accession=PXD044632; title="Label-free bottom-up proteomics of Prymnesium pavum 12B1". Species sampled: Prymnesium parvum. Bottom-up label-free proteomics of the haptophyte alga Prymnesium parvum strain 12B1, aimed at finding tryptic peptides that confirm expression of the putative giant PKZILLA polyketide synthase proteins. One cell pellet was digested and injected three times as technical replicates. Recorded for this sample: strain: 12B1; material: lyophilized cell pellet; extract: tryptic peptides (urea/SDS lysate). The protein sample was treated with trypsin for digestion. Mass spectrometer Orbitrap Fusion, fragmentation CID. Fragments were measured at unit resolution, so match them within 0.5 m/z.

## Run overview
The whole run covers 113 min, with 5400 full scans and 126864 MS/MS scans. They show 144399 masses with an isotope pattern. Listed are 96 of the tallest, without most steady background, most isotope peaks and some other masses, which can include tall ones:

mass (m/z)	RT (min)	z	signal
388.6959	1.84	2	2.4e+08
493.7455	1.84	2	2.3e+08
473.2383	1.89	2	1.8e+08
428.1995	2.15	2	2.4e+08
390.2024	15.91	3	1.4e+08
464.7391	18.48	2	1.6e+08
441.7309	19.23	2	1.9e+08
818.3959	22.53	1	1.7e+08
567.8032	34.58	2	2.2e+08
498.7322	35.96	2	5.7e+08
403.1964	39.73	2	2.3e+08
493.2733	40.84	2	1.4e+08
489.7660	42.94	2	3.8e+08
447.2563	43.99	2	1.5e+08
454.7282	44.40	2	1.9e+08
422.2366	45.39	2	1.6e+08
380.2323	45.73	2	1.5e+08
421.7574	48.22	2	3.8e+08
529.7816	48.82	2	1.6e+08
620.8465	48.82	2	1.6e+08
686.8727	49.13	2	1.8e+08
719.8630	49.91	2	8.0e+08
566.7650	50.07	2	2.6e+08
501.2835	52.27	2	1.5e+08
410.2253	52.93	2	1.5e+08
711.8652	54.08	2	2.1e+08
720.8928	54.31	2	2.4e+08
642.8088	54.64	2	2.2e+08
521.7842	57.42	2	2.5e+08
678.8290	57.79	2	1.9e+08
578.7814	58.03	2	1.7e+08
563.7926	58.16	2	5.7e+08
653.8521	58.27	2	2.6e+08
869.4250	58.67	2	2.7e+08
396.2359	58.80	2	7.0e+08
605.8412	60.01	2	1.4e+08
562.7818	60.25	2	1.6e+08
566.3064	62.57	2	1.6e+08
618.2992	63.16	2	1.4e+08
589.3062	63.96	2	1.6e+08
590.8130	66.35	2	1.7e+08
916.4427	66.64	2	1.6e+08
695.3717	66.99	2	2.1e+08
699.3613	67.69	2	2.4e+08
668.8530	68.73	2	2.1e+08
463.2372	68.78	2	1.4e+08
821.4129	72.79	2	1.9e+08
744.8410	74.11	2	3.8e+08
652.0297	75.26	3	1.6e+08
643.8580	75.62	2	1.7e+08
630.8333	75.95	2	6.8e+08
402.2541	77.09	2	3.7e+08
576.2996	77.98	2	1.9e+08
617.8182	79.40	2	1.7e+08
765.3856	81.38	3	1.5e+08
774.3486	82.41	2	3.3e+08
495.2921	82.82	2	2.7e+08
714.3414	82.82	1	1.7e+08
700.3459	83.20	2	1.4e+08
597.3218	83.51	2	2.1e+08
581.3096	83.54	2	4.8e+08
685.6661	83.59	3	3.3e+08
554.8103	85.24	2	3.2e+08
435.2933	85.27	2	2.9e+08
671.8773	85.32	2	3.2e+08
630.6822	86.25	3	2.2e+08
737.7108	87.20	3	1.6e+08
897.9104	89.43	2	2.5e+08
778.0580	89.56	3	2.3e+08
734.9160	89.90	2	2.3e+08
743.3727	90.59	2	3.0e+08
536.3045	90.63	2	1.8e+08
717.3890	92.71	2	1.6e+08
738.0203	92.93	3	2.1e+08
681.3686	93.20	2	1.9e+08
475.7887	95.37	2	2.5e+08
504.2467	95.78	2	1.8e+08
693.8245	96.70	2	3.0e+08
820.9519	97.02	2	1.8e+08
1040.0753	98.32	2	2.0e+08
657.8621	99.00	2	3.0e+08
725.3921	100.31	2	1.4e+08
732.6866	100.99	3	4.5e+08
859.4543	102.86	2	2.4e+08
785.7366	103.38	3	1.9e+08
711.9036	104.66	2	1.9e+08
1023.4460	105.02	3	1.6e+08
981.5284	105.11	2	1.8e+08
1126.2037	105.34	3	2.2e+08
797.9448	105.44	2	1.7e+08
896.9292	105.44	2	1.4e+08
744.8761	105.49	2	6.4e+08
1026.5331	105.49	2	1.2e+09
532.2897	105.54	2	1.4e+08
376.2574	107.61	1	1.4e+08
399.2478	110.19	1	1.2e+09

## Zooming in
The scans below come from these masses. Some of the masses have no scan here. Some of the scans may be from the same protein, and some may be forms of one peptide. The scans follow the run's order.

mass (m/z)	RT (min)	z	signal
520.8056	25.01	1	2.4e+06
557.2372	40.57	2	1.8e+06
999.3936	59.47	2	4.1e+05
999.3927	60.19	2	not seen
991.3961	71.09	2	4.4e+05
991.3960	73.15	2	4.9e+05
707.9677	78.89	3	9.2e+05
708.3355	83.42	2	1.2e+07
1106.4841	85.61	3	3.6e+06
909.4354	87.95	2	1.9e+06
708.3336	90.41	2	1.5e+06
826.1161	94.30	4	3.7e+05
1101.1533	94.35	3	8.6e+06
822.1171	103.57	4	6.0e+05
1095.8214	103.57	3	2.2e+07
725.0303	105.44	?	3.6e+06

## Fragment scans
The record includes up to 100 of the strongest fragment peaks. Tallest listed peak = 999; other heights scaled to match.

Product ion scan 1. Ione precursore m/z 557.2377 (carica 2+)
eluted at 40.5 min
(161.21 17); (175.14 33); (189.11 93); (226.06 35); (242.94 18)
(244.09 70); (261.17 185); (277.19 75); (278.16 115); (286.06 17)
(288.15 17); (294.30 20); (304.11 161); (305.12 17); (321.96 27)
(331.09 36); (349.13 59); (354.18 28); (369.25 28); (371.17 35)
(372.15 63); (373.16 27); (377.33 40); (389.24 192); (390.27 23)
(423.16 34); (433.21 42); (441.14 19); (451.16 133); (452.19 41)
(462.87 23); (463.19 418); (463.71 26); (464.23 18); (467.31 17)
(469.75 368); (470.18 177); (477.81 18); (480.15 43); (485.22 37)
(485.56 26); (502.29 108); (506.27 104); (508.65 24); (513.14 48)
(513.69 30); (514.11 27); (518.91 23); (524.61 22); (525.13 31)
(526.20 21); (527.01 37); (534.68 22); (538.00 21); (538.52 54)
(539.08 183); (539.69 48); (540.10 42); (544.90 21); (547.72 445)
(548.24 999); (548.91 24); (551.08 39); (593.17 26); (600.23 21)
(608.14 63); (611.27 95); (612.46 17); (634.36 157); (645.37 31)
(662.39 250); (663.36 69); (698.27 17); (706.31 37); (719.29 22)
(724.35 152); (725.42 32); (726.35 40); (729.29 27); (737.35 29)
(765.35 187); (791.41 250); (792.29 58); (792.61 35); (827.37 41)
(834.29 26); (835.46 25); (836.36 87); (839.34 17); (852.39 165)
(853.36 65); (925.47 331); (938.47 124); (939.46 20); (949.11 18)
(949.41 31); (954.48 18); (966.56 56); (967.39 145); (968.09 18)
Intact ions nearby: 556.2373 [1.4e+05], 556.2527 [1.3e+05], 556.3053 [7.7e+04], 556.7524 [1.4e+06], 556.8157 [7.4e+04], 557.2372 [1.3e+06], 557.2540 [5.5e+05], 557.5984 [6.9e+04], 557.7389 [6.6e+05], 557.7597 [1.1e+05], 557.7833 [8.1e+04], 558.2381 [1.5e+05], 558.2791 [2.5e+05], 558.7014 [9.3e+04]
Possible peptides:
* STC[+57.0215]MQEVMK 0.99
Marked peaks:
548.24 → precursor-H2O++
463.19 → y7++
925.47 → y7
765.35 → y6
261.17 → y2-NH3
634.36 → y5
967.39 → b8
278.16 → y2
506.27 → y4
189.11 → b2
836.36 → b7
608.14 → b5
349.13 → b3
480.15 → b4
377.33 → y3
331.09 → b3-H2O
949.41 → b8-H2O
737.35 → b6
719.29 → b6-H2O

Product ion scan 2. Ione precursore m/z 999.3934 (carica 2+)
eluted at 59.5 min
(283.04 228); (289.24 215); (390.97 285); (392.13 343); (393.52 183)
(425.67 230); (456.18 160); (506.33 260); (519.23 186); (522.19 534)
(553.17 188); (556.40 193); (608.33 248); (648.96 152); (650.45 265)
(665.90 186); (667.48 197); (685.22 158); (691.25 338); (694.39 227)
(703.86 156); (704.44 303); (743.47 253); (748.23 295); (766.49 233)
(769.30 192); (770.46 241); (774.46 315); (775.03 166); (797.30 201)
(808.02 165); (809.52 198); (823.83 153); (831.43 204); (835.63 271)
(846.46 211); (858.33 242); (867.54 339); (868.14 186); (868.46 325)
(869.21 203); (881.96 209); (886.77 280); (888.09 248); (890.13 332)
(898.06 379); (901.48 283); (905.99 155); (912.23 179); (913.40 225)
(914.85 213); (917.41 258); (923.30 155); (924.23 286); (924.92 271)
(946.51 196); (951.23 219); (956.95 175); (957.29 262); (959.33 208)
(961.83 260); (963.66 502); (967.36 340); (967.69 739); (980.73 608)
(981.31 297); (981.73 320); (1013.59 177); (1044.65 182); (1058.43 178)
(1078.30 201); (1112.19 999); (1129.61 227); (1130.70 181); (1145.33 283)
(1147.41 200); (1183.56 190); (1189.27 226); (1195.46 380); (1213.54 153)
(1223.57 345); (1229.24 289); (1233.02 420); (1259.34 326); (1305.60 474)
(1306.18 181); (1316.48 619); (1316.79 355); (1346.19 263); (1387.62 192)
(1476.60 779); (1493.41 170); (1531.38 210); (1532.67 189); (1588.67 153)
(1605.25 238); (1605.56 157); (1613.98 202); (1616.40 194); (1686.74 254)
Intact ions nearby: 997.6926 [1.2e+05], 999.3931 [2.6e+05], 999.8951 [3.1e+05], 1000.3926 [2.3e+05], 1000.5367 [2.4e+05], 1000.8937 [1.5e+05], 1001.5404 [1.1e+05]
Possible peptides:
* MSVGFC[+57.0215]GNSTC[+57.0215]M[+15.9949]QEVM[+15.9949]K 0.99
Marked peaks:
1476.60 → y12
1316.48 → y11
522.19 → y4 or b5
890.13 → y15++
1259.34 → y10
1145.33 → y9
650.45 → y5
957.29 → y7
1686.74 → b15-H2O
797.30 → y6
1058.43 → y8
1605.56 → b14
923.30 → b9-NH3

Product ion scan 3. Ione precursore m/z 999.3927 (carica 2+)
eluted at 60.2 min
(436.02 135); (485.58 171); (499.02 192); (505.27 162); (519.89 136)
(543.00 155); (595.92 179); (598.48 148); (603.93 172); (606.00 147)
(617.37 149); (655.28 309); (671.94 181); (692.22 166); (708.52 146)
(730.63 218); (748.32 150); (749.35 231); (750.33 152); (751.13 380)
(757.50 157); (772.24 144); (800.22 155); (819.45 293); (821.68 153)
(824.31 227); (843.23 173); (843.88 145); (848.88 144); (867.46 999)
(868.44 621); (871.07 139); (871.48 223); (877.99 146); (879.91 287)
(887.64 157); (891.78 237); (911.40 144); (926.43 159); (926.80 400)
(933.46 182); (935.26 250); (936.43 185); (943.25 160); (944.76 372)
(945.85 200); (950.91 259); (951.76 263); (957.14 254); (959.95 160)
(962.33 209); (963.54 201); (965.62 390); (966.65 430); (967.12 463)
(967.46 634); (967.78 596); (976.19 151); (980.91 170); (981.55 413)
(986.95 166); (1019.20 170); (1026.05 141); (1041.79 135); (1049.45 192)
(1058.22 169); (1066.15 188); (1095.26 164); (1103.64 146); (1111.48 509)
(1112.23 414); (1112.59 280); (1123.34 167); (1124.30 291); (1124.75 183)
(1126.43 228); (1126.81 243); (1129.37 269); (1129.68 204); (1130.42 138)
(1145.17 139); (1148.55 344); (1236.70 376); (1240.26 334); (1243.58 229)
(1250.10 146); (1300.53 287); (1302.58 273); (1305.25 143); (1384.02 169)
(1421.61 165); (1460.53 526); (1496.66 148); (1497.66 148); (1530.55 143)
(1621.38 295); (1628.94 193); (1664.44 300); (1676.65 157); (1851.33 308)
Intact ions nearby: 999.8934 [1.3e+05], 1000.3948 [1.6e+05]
Possible peptides:
* M[+15.9949]SVGFC[+57.0215]GNSTC[+57.0215]M[+15.9949]QEVMK 0.70
* M[+15.9949]SVGFC[+57.0215]GNSTC[+57.0215]MQEVM[+15.9949]K 0.15
Too few site-determining ions to place the modification firmly.
Marked peaks, assuming the first:
1460.53 → y12
1851.33 → b16
1664.44 → y14
1621.38 → b14
1300.53 → y11
1129.37 → y9
730.63 → y12++

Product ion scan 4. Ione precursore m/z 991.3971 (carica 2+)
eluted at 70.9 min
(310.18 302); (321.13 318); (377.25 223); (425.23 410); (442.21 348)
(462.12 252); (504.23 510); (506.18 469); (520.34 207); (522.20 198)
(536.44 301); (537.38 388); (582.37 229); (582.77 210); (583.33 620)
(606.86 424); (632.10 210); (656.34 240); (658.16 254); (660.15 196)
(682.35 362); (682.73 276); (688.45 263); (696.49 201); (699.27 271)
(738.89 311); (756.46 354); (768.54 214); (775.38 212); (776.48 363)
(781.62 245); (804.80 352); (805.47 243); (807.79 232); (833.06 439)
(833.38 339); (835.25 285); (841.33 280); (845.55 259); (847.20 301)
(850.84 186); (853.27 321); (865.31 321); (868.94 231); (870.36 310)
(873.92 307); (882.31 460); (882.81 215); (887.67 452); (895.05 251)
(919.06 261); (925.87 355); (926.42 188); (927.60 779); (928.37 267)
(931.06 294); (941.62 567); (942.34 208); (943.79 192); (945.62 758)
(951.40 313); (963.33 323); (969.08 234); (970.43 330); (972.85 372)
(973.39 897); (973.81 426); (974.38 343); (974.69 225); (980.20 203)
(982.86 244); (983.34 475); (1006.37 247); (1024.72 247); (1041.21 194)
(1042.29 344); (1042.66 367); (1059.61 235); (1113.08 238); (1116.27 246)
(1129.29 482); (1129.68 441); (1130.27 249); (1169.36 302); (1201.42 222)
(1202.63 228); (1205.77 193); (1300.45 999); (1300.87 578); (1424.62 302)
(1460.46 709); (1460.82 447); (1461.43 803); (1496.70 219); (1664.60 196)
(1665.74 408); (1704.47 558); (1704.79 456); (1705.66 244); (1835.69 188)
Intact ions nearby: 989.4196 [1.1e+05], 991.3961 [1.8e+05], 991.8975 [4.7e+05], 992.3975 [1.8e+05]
Compared with scan 2, the neutral mass is about 15.99 Da lighter. Shifted by that mass: scan 2's y6 to 781.62, y7 to 941.62, y8 to 1042.66, y9 to 1129.29, y11 to 1300.45.
Possible peptides:
* MSVGFC[+57.0215]GNSTC[+57.0215]M[+15.9949]QEVMK 0.98
Marked peaks:
1300.45 → y11
1460.46 → y12
941.62 → y7
504.23 → b5-H2O
1129.29 → y9
506.18 → y4
882.31 → y15++
1704.79 → b15
833.06 → y14++
1042.66 → y8
682.35 → b6
925.87 → y16++
853.27 → b8
835.25 → b8-H2O
781.62 → y6
1705.66 → b15 M+1
377.25 → y3
1201.42 → b11
522.20 → b5
1664.60 → y14
1041.21 → b10
1835.69 → b16

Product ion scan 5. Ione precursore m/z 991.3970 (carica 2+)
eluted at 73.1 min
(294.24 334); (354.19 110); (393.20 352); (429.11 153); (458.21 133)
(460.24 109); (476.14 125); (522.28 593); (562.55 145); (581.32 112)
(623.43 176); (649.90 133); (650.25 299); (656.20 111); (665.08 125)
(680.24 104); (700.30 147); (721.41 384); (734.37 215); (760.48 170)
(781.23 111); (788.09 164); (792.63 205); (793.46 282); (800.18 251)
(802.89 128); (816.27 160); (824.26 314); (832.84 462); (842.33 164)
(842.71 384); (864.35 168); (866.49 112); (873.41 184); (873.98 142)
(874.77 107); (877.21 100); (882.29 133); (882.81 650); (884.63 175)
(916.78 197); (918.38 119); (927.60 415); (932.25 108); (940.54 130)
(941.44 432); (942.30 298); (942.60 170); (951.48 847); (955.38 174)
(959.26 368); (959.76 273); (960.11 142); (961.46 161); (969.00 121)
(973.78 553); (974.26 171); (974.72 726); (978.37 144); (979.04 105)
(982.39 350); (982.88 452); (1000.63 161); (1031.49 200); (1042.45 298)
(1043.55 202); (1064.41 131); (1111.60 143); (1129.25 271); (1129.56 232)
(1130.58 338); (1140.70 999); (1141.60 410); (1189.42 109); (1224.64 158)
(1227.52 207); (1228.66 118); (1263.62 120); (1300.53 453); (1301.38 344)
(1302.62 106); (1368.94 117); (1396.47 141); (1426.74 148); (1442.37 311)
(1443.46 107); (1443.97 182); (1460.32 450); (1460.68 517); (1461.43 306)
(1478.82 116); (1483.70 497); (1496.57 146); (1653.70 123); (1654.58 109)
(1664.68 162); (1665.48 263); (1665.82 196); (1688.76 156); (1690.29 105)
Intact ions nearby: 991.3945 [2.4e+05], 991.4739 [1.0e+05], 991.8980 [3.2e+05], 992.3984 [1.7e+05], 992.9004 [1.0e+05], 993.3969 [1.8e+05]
The same precursor as scan 4, but 2 min later. A modification may sit on another residue here, which would move the fragments between the two sites. Recurring here: that scan's y6, y7, y8, y9, y11, y12, y14 and y14++.
Possible peptides:
* MSVGFC[+57.0215]GNSTC[+57.0215]MQEVM[+15.9949]K 0.98
Marked peaks:
882.81 → y15++
522.28 → y4 or b5
1460.68 → y12
832.84 → y14++
1300.53 → y11
941.44 → y7
721.41 → b7-H2O
393.20 → y3
982.39 → precursor-H2O++
1301.38 → y11 M+1
294.24 → y2
650.25 → y5
1042.45 → y8
942.30 → y7 M+1
1129.56 → y9
1043.55 → y8 M+1
1664.68 → y14
1688.76 → b15
940.54 → b9
781.23 → y6

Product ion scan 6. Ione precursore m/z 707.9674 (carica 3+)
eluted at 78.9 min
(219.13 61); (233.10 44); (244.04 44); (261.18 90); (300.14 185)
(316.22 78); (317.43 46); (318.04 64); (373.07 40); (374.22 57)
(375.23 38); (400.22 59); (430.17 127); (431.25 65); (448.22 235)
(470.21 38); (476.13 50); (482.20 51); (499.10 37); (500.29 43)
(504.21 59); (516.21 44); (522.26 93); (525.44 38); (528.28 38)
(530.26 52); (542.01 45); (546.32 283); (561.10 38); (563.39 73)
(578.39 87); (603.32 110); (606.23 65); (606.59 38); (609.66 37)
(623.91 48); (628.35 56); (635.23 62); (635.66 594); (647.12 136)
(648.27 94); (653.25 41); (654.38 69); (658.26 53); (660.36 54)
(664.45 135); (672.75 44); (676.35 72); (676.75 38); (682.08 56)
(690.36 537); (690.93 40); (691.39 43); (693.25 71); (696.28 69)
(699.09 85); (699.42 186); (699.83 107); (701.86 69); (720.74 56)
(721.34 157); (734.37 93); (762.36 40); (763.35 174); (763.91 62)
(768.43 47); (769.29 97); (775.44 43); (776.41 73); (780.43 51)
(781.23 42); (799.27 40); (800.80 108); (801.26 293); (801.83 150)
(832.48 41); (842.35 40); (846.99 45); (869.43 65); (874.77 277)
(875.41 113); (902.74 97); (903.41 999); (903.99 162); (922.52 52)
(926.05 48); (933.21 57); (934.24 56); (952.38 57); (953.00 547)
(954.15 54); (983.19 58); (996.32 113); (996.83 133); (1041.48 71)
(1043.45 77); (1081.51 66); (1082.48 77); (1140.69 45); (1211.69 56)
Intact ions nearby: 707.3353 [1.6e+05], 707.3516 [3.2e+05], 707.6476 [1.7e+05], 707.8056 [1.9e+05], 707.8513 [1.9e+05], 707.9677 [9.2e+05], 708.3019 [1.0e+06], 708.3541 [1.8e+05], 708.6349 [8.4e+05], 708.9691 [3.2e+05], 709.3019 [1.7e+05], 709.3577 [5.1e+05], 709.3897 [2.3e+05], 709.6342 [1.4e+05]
Against scan 4, this peptide measures about 140.10 Da heavier. The peaks in common include scan 4's b5 and b10. Shifted by that mass, divided by the ion's charge: scan 4's y7 to 1081.51 (y8 here), y14++ to 902.74 (y15++ here), y16++ to 996.32 (y17++ here).
Possible peptides:
* MSVGFC[+57.0215]GNSTC[+57.0215]MQEVMKR 0.90
Marked peaks:
635.66 → y10++ or y16+++
801.26 → y13++
874.77 → y14++
300.14 → b3-H2O
664.45 → y17+++ or b6-H2O
996.32 → y17++
902.74 → y15++
522.26 → b5
1041.48 → b10
1081.51 → y8
318.04 → b3
219.13 → b2

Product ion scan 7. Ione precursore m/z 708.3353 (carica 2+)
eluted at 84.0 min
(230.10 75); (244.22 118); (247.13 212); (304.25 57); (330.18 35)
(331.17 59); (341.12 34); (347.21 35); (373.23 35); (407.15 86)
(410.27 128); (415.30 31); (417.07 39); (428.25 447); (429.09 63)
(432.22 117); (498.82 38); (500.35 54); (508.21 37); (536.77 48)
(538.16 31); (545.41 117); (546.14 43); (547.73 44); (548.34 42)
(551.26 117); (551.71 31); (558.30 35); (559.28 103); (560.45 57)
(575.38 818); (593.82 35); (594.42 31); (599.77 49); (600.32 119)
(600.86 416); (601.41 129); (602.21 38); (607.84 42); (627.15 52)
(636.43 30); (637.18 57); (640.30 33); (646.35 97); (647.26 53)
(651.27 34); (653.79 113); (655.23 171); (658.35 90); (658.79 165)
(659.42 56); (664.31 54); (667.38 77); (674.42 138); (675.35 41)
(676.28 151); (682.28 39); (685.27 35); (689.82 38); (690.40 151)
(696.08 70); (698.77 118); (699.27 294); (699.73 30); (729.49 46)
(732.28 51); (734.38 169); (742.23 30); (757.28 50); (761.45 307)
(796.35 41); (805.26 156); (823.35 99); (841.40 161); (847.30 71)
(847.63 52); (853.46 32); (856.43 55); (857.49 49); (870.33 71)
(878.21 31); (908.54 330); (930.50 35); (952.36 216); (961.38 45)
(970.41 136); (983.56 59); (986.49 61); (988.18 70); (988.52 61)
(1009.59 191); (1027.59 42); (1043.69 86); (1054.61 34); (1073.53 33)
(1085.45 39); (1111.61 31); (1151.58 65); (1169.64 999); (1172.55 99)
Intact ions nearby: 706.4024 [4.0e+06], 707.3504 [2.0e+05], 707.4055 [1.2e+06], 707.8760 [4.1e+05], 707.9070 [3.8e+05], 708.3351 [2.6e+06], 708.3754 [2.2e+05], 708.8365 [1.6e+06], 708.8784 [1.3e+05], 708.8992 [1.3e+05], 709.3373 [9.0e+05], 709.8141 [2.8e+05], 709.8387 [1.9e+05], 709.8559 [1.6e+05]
Possible peptides:
* VM[+15.9949]C[+57.0215]TFSVFPSPK 0.99
Marked peaks:
1169.64 → y10
575.38 → y5
428.25 → y4
908.54 → y8
761.45 → y7
699.27 → precursor-H2O++
247.13 → b2
1009.59 → y9
655.23 → b5
658.79 → y11++
841.40 → b7
674.42 → y6
970.41 → b8-H2O
410.27 → y4-H2O
244.22 → y2
823.35 → b7-H2O
1172.55 → b10
407.15 → b3
1151.58 → y10-H2O
429.09 → y4 M+1
988.52 → b8
331.17 → y3
675.35 → y6 M+1
1085.45 → b9
508.21 → b4
558.30 → y5-NH3
742.23 → b6

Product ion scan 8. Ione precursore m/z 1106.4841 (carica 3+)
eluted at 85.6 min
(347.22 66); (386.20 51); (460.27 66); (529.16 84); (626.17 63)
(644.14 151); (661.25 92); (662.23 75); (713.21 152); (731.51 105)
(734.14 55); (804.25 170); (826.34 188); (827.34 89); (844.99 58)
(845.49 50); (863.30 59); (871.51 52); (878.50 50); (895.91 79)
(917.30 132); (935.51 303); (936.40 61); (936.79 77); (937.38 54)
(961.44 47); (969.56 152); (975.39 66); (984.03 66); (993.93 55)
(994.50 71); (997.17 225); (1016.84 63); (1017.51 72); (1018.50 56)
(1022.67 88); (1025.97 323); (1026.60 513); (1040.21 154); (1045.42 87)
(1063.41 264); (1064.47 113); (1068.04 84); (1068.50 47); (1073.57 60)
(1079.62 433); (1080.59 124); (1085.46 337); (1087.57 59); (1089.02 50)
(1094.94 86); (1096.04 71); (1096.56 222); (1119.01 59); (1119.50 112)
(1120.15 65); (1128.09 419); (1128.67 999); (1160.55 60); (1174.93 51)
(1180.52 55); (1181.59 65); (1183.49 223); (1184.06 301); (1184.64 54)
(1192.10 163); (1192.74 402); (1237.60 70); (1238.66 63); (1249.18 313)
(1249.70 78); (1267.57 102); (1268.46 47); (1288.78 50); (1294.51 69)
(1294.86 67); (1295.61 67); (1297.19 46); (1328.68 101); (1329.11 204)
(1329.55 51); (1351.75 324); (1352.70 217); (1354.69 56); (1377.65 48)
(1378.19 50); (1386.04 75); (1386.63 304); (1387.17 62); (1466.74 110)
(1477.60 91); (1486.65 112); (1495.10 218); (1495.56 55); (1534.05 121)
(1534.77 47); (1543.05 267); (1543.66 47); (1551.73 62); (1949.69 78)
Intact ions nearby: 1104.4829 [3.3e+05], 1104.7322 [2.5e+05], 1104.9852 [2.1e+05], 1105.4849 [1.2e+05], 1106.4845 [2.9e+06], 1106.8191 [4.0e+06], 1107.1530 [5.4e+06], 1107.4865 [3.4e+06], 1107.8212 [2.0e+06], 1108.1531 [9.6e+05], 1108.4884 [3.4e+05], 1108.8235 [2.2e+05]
Possible peptides:
* EAEGC[+57.0215]DC[+57.0215]LQGFNM[+15.9949]THSLGGGTGSGM[+15.9949]GTLLISK 0.99
Marked peaks:
1079.62 → y11
1128.09 → y23++
1351.75 → y15
1025.97 → y21++
1386.63 → y27++
935.51 → y9
1543.05 → b30++
1063.41 → b9
997.17 → y29+++
1495.10 → y29++
1352.70 → y15 M+1
1329.11 → y26++
804.25 → b7-H2O
1192.10 → y24++ or b23++
644.14 → b6-H2O
917.30 → b8-H2O
1080.59 → y11 M+1
1064.47 → b9 M+1
731.51 → y7
1267.57 → b11
1477.60 → b29-NH3++ or b29-H2O++
1022.67 → y10
1045.42 → b9-H2O
529.16 → b5-H2O
1237.60 → y13
347.22 → y3
460.27 → y4
984.03 → b17++
1120.15 → b21++
1238.66 → y13 M+1
1551.73 → y17
936.40 → y9 M+1
844.99 → y18++
1180.52 → y12
878.50 → y8
1268.46 → b11 M+1

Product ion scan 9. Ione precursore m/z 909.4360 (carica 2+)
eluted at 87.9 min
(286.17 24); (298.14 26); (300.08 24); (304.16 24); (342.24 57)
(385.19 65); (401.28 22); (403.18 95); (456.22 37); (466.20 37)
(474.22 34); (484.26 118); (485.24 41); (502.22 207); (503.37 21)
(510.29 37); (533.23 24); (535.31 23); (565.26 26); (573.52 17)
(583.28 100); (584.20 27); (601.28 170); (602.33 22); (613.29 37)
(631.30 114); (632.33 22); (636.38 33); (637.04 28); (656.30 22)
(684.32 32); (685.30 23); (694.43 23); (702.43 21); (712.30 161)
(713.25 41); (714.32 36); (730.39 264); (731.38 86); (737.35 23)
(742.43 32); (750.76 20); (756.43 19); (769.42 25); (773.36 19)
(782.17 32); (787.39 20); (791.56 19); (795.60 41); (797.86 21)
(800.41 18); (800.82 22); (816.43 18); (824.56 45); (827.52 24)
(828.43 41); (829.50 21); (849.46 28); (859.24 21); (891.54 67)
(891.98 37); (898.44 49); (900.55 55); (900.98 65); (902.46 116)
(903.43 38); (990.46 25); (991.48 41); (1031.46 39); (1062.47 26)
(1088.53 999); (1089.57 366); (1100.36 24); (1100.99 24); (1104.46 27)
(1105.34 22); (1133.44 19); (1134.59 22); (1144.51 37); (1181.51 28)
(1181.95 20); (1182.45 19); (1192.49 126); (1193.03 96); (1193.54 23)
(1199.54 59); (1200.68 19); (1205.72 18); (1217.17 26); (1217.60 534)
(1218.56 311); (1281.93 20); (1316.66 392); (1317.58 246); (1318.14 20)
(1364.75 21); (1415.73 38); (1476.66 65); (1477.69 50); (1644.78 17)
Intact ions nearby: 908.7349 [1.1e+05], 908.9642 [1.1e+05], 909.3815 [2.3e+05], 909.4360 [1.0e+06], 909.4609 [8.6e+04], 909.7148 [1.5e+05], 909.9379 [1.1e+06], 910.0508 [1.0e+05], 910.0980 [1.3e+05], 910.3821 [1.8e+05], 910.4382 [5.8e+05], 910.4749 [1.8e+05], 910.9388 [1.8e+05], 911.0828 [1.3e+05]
Possible peptides:
* VSDTVVEPYNC[+57.0215]VLSVH 0.99
Marked peaks:
1088.53 → y9
1217.60 → y10
1316.66 → y11
1089.57 → y9 M+1
1218.56 → y10 M+1
730.39 → b7
1317.58 → y11 M+1
502.22 → b5
601.28 → b6
712.30 → b7-H2O
484.26 → b5-H2O
583.28 → b6-H2O
403.18 → b4
731.38 → b7 M+1
1476.66 → b13
385.19 → b4-H2O
1199.54 → y10-H2O
342.24 → y3
1477.69 → b13 M+1
991.48 → y8
713.25 → b7-H2O M+1
828.43 → y7
1415.73 → y12
714.32 → y6
474.22 → a5
1104.46 → b10
584.20 → b6-H2O M+1
990.46 → b9
827.52 → b8
602.33 → b6 M+1
1105.34 → b10 M+1
829.50 → y7 M+1
503.37 → b5 M+1
702.43 → a7
1200.68 → y10-H2O M+1
1644.78 → b15-H2O

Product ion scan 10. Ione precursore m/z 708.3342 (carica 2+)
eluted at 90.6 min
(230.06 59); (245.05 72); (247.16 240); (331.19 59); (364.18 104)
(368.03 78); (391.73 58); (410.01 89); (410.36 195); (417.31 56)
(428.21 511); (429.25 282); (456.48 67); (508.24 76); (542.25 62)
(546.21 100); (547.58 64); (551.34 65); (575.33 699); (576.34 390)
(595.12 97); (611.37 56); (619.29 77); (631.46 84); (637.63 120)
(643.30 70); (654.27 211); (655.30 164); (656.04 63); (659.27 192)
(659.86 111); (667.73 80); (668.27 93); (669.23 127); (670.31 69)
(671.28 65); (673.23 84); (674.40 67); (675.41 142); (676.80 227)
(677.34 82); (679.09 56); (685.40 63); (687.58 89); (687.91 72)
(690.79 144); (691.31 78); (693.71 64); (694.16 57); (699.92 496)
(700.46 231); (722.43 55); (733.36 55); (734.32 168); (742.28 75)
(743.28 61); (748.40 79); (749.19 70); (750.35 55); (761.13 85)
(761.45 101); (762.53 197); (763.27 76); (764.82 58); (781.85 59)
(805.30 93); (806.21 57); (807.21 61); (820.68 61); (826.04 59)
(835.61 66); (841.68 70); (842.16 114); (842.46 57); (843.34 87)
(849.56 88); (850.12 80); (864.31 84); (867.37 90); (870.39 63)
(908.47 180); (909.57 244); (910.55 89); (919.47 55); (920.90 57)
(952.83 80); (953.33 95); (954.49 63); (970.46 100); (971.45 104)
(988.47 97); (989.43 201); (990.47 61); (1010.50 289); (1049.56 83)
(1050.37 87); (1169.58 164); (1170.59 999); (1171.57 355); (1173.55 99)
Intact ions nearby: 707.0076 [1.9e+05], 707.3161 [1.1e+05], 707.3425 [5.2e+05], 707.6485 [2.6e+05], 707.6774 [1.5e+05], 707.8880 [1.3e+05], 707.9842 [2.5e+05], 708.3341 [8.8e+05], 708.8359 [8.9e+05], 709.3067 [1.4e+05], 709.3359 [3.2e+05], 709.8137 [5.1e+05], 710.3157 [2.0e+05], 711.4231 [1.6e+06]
The same precursor as scan 7, but 7 min later. The peaks in common include that scan's b6, b8, y3, y4, y5, y7, y8 and y10.
Possible peptides:
* VM[+15.9949]C[+57.0215]TFSVFPSPK 0.99
Marked peaks:
575.33 → y5
428.21 → y4
247.16 → b2
908.47 → y8
1169.58 → y10
655.30 → b5
761.45 → y7
970.46 → b8-H2O
988.47 → b8
508.24 → b4
742.28 → b6
331.19 → y3

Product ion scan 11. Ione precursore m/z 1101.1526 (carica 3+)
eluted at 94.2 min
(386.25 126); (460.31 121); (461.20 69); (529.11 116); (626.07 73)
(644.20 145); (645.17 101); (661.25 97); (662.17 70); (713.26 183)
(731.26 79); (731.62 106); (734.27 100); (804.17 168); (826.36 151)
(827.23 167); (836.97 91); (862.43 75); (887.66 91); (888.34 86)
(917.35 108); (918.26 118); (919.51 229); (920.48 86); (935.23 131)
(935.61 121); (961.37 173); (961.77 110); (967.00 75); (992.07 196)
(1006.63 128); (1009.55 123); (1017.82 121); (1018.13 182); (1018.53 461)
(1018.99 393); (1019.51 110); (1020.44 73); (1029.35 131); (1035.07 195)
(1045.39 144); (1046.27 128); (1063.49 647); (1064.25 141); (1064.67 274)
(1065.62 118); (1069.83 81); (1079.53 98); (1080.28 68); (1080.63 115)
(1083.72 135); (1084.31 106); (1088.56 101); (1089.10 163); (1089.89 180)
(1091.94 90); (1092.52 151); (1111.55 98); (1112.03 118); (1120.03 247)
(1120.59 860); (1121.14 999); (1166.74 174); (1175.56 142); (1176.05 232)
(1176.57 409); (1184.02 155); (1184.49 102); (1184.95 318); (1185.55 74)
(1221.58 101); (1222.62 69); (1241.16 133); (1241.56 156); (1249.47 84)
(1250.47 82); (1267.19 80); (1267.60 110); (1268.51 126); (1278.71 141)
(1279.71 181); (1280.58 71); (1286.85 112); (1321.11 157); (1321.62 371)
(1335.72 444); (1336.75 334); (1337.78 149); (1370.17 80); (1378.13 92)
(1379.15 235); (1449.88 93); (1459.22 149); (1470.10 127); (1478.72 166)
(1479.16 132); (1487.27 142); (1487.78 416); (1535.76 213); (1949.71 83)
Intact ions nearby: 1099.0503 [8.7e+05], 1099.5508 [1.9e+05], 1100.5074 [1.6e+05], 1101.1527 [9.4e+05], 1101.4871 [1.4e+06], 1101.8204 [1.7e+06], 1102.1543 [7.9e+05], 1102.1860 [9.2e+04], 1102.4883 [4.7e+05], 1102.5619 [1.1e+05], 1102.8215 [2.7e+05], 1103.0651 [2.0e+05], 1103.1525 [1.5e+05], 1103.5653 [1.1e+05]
Compared with scan 8, this peptide measures about 15.99 Da lighter. The peaks in common include that scan's b11, y4 and y7. Moved by the same mass: that scan's y8 to 862.43, y9 to 919.51, y10 to 1006.63, y11 to 1063.49, y13 to 1221.58.
Possible peptides:
* EAEGC[+57.0215]DC[+57.0215]LQGFNM[+15.9949]THSLGGGTGSGMGTLLISK 0.99
Marked peaks:
1063.49 → y11
1335.72 → y15
1336.75 → y15 M+1
1120.03 → b21++ or y23++
919.51 → y9
1535.76 → y17
1018.13 → y21++
961.37 → y20++
804.17 → b7-H2O
1321.11 → y26++
1184.02 → y24++
644.20 → b6-H2O
1045.39 → b9-H2O
1278.71 → y14
935.23 → b8
1006.63 → y10
460.31 → y4
529.11 → b5-H2O
1267.60 → b11
917.35 → b8-H2O
731.62 → y7
1221.58 → y13
1378.13 → y27++
836.97 → y18++
887.66 → y19++
1091.94 → y22++
920.48 → y9 M+1
1249.47 → b11-H2O
1069.83 → b20++
862.43 → y8
1222.62 → y13 M+1

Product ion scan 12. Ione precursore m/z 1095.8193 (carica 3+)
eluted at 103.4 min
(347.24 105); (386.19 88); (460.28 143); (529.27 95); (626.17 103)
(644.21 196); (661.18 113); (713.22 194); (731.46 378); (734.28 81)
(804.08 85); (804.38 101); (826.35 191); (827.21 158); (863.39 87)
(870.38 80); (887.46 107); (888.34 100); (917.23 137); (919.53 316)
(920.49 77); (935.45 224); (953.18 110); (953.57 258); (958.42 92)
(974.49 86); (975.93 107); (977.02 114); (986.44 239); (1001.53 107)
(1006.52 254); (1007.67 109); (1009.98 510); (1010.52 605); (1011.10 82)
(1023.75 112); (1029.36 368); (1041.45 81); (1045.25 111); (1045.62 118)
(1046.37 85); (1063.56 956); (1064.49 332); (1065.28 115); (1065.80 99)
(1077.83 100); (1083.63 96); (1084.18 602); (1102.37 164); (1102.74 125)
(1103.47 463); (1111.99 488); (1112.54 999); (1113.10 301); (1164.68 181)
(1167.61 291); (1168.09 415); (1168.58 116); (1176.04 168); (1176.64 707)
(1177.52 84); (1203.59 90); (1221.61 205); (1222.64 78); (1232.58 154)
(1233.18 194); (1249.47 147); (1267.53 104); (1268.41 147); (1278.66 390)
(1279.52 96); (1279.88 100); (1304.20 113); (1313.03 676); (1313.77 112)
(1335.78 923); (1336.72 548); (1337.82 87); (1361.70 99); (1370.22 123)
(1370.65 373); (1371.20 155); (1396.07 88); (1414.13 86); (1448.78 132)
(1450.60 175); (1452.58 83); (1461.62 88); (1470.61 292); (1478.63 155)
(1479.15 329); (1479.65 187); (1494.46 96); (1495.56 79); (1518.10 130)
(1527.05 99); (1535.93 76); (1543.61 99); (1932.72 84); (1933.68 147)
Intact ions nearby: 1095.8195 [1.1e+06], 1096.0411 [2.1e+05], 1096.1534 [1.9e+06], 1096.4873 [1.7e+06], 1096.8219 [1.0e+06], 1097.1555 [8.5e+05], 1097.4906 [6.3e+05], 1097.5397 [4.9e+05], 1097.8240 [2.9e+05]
Compared with scan 11, this peptide measures about 16.00 Da lighter. Recurring here: that scan's y9, y10, y11, y13, y14, y15, y17 and y19++. Shifted by that mass, divided by the ion's charge: that scan's y20++ to 953.18, y21++ to 1009.98, y22++ to 1083.63, y24++ to 1176.04, y26++ to 1313.03.
Possible peptides:
* EAEGC[+57.0215]DC[+57.0215]LQGFNMTHSLGGGTGSGMGTLLISK 0.99
Marked peaks:
1063.56 → y11
1335.78 → y15
1313.03 → y26++
1336.72 → y15 M+1
1009.98 → y21++
1111.99 → y23++ or b21++
1278.66 → y14
731.46 → y7
1370.65 → y27++
1029.36 → y30+++
1064.49 → y11 M+1
1479.15 → y29++
919.53 → y9
1006.52 → y10
986.44 → y29+++
935.45 → b8
1221.61 → y13
644.21 → b6-H2O
1164.68 → y12
1176.04 → y24++
1102.37 → b10-H2O
1232.58 → y25++
1249.47 → b11-H2O
460.28 → y4
917.23 → b8-H2O
1448.78 → y16
953.18 → y20++
1007.67 → y10 M+1
887.46 → y19++
975.93 → b17++
347.24 → y3
1267.53 → b11
1494.46 → b13-H2O
1279.52 → y14 M+1
1083.63 → y22++
1203.59 → y13-H2O or b24-H2O++
1932.72 → b17-H2O
1222.64 → y13 M+1
920.49 → y9 M+1
1535.93 → y17

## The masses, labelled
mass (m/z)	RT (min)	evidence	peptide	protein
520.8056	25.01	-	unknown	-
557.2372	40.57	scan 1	STC[+57.0215]MQEVMK	Tubulin beta chain (A0AB34ILT0)
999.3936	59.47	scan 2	MSVGFC[+57.0215]GNSTC[+57.0215]M[+15.9949]QEVM[+15.9949]K	Tubulin beta chain (A0AB34ILT0)
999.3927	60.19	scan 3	M[+15.9949]SVGFC[+57.0215]GNSTC[+57.0215]M[+15.9949]QEVMK (site uncertain)	Tubulin beta chain (A0AB34ILT0)
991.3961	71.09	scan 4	MSVGFC[+57.0215]GNSTC[+57.0215]M[+15.9949]QEVMK	Tubulin beta chain (A0AB34ILT0)
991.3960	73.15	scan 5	MSVGFC[+57.0215]GNSTC[+57.0215]MQEVM[+15.9949]K	Tubulin beta chain (A0AB34ILT0)
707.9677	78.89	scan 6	MSVGFC[+57.0215]GNSTC[+57.0215]MQEVMKR	Tubulin beta chain (A0AB34ILT0)
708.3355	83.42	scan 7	VM[+15.9949]C[+57.0215]TFSVFPSPK	Tubulin beta chain (A0AB34ILT0)
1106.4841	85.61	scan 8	EAEGC[+57.0215]DC[+57.0215]LQGFNM[+15.9949]THSLGGGTGSGM[+15.9949]GTLLISK	Tubulin beta chain (A0AB34ILT0)
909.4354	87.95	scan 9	VSDTVVEPYNC[+57.0215]VLSVH	Tubulin beta chain (A0AB34ILT0)
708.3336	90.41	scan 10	VM[+15.9949]C[+57.0215]TFSVFPSPK	Tubulin beta chain (A0AB34ILT0)
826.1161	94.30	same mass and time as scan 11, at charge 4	EAEGC[+57.0215]DC[+57.0215]LQGFNM[+15.9949]THSLGGGTGSGMGTLLISK	Tubulin beta chain (A0AB34ILT0)
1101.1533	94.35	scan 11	EAEGC[+57.0215]DC[+57.0215]LQGFNM[+15.9949]THSLGGGTGSGMGTLLISK	Tubulin beta chain (A0AB34ILT0)
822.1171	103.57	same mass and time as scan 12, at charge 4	EAEGC[+57.0215]DC[+57.0215]LQGFNMTHSLGGGTGSGMGTLLISK	Tubulin beta chain (A0AB34ILT0)
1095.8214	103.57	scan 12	EAEGC[+57.0215]DC[+57.0215]LQGFNMTHSLGGGTGSGMGTLLISK	Tubulin beta chain (A0AB34ILT0)
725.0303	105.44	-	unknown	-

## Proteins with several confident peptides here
- Scans 1, 2, 3, 4, 5, 6, 7, 8, 9, 10, 11 and 12: 6 peptides of Tubulin beta chain (AB1Y20_011413, A0AB34ILT0). These scans cover residues 123-154, 163-190 and 363-380 of its 444 residues.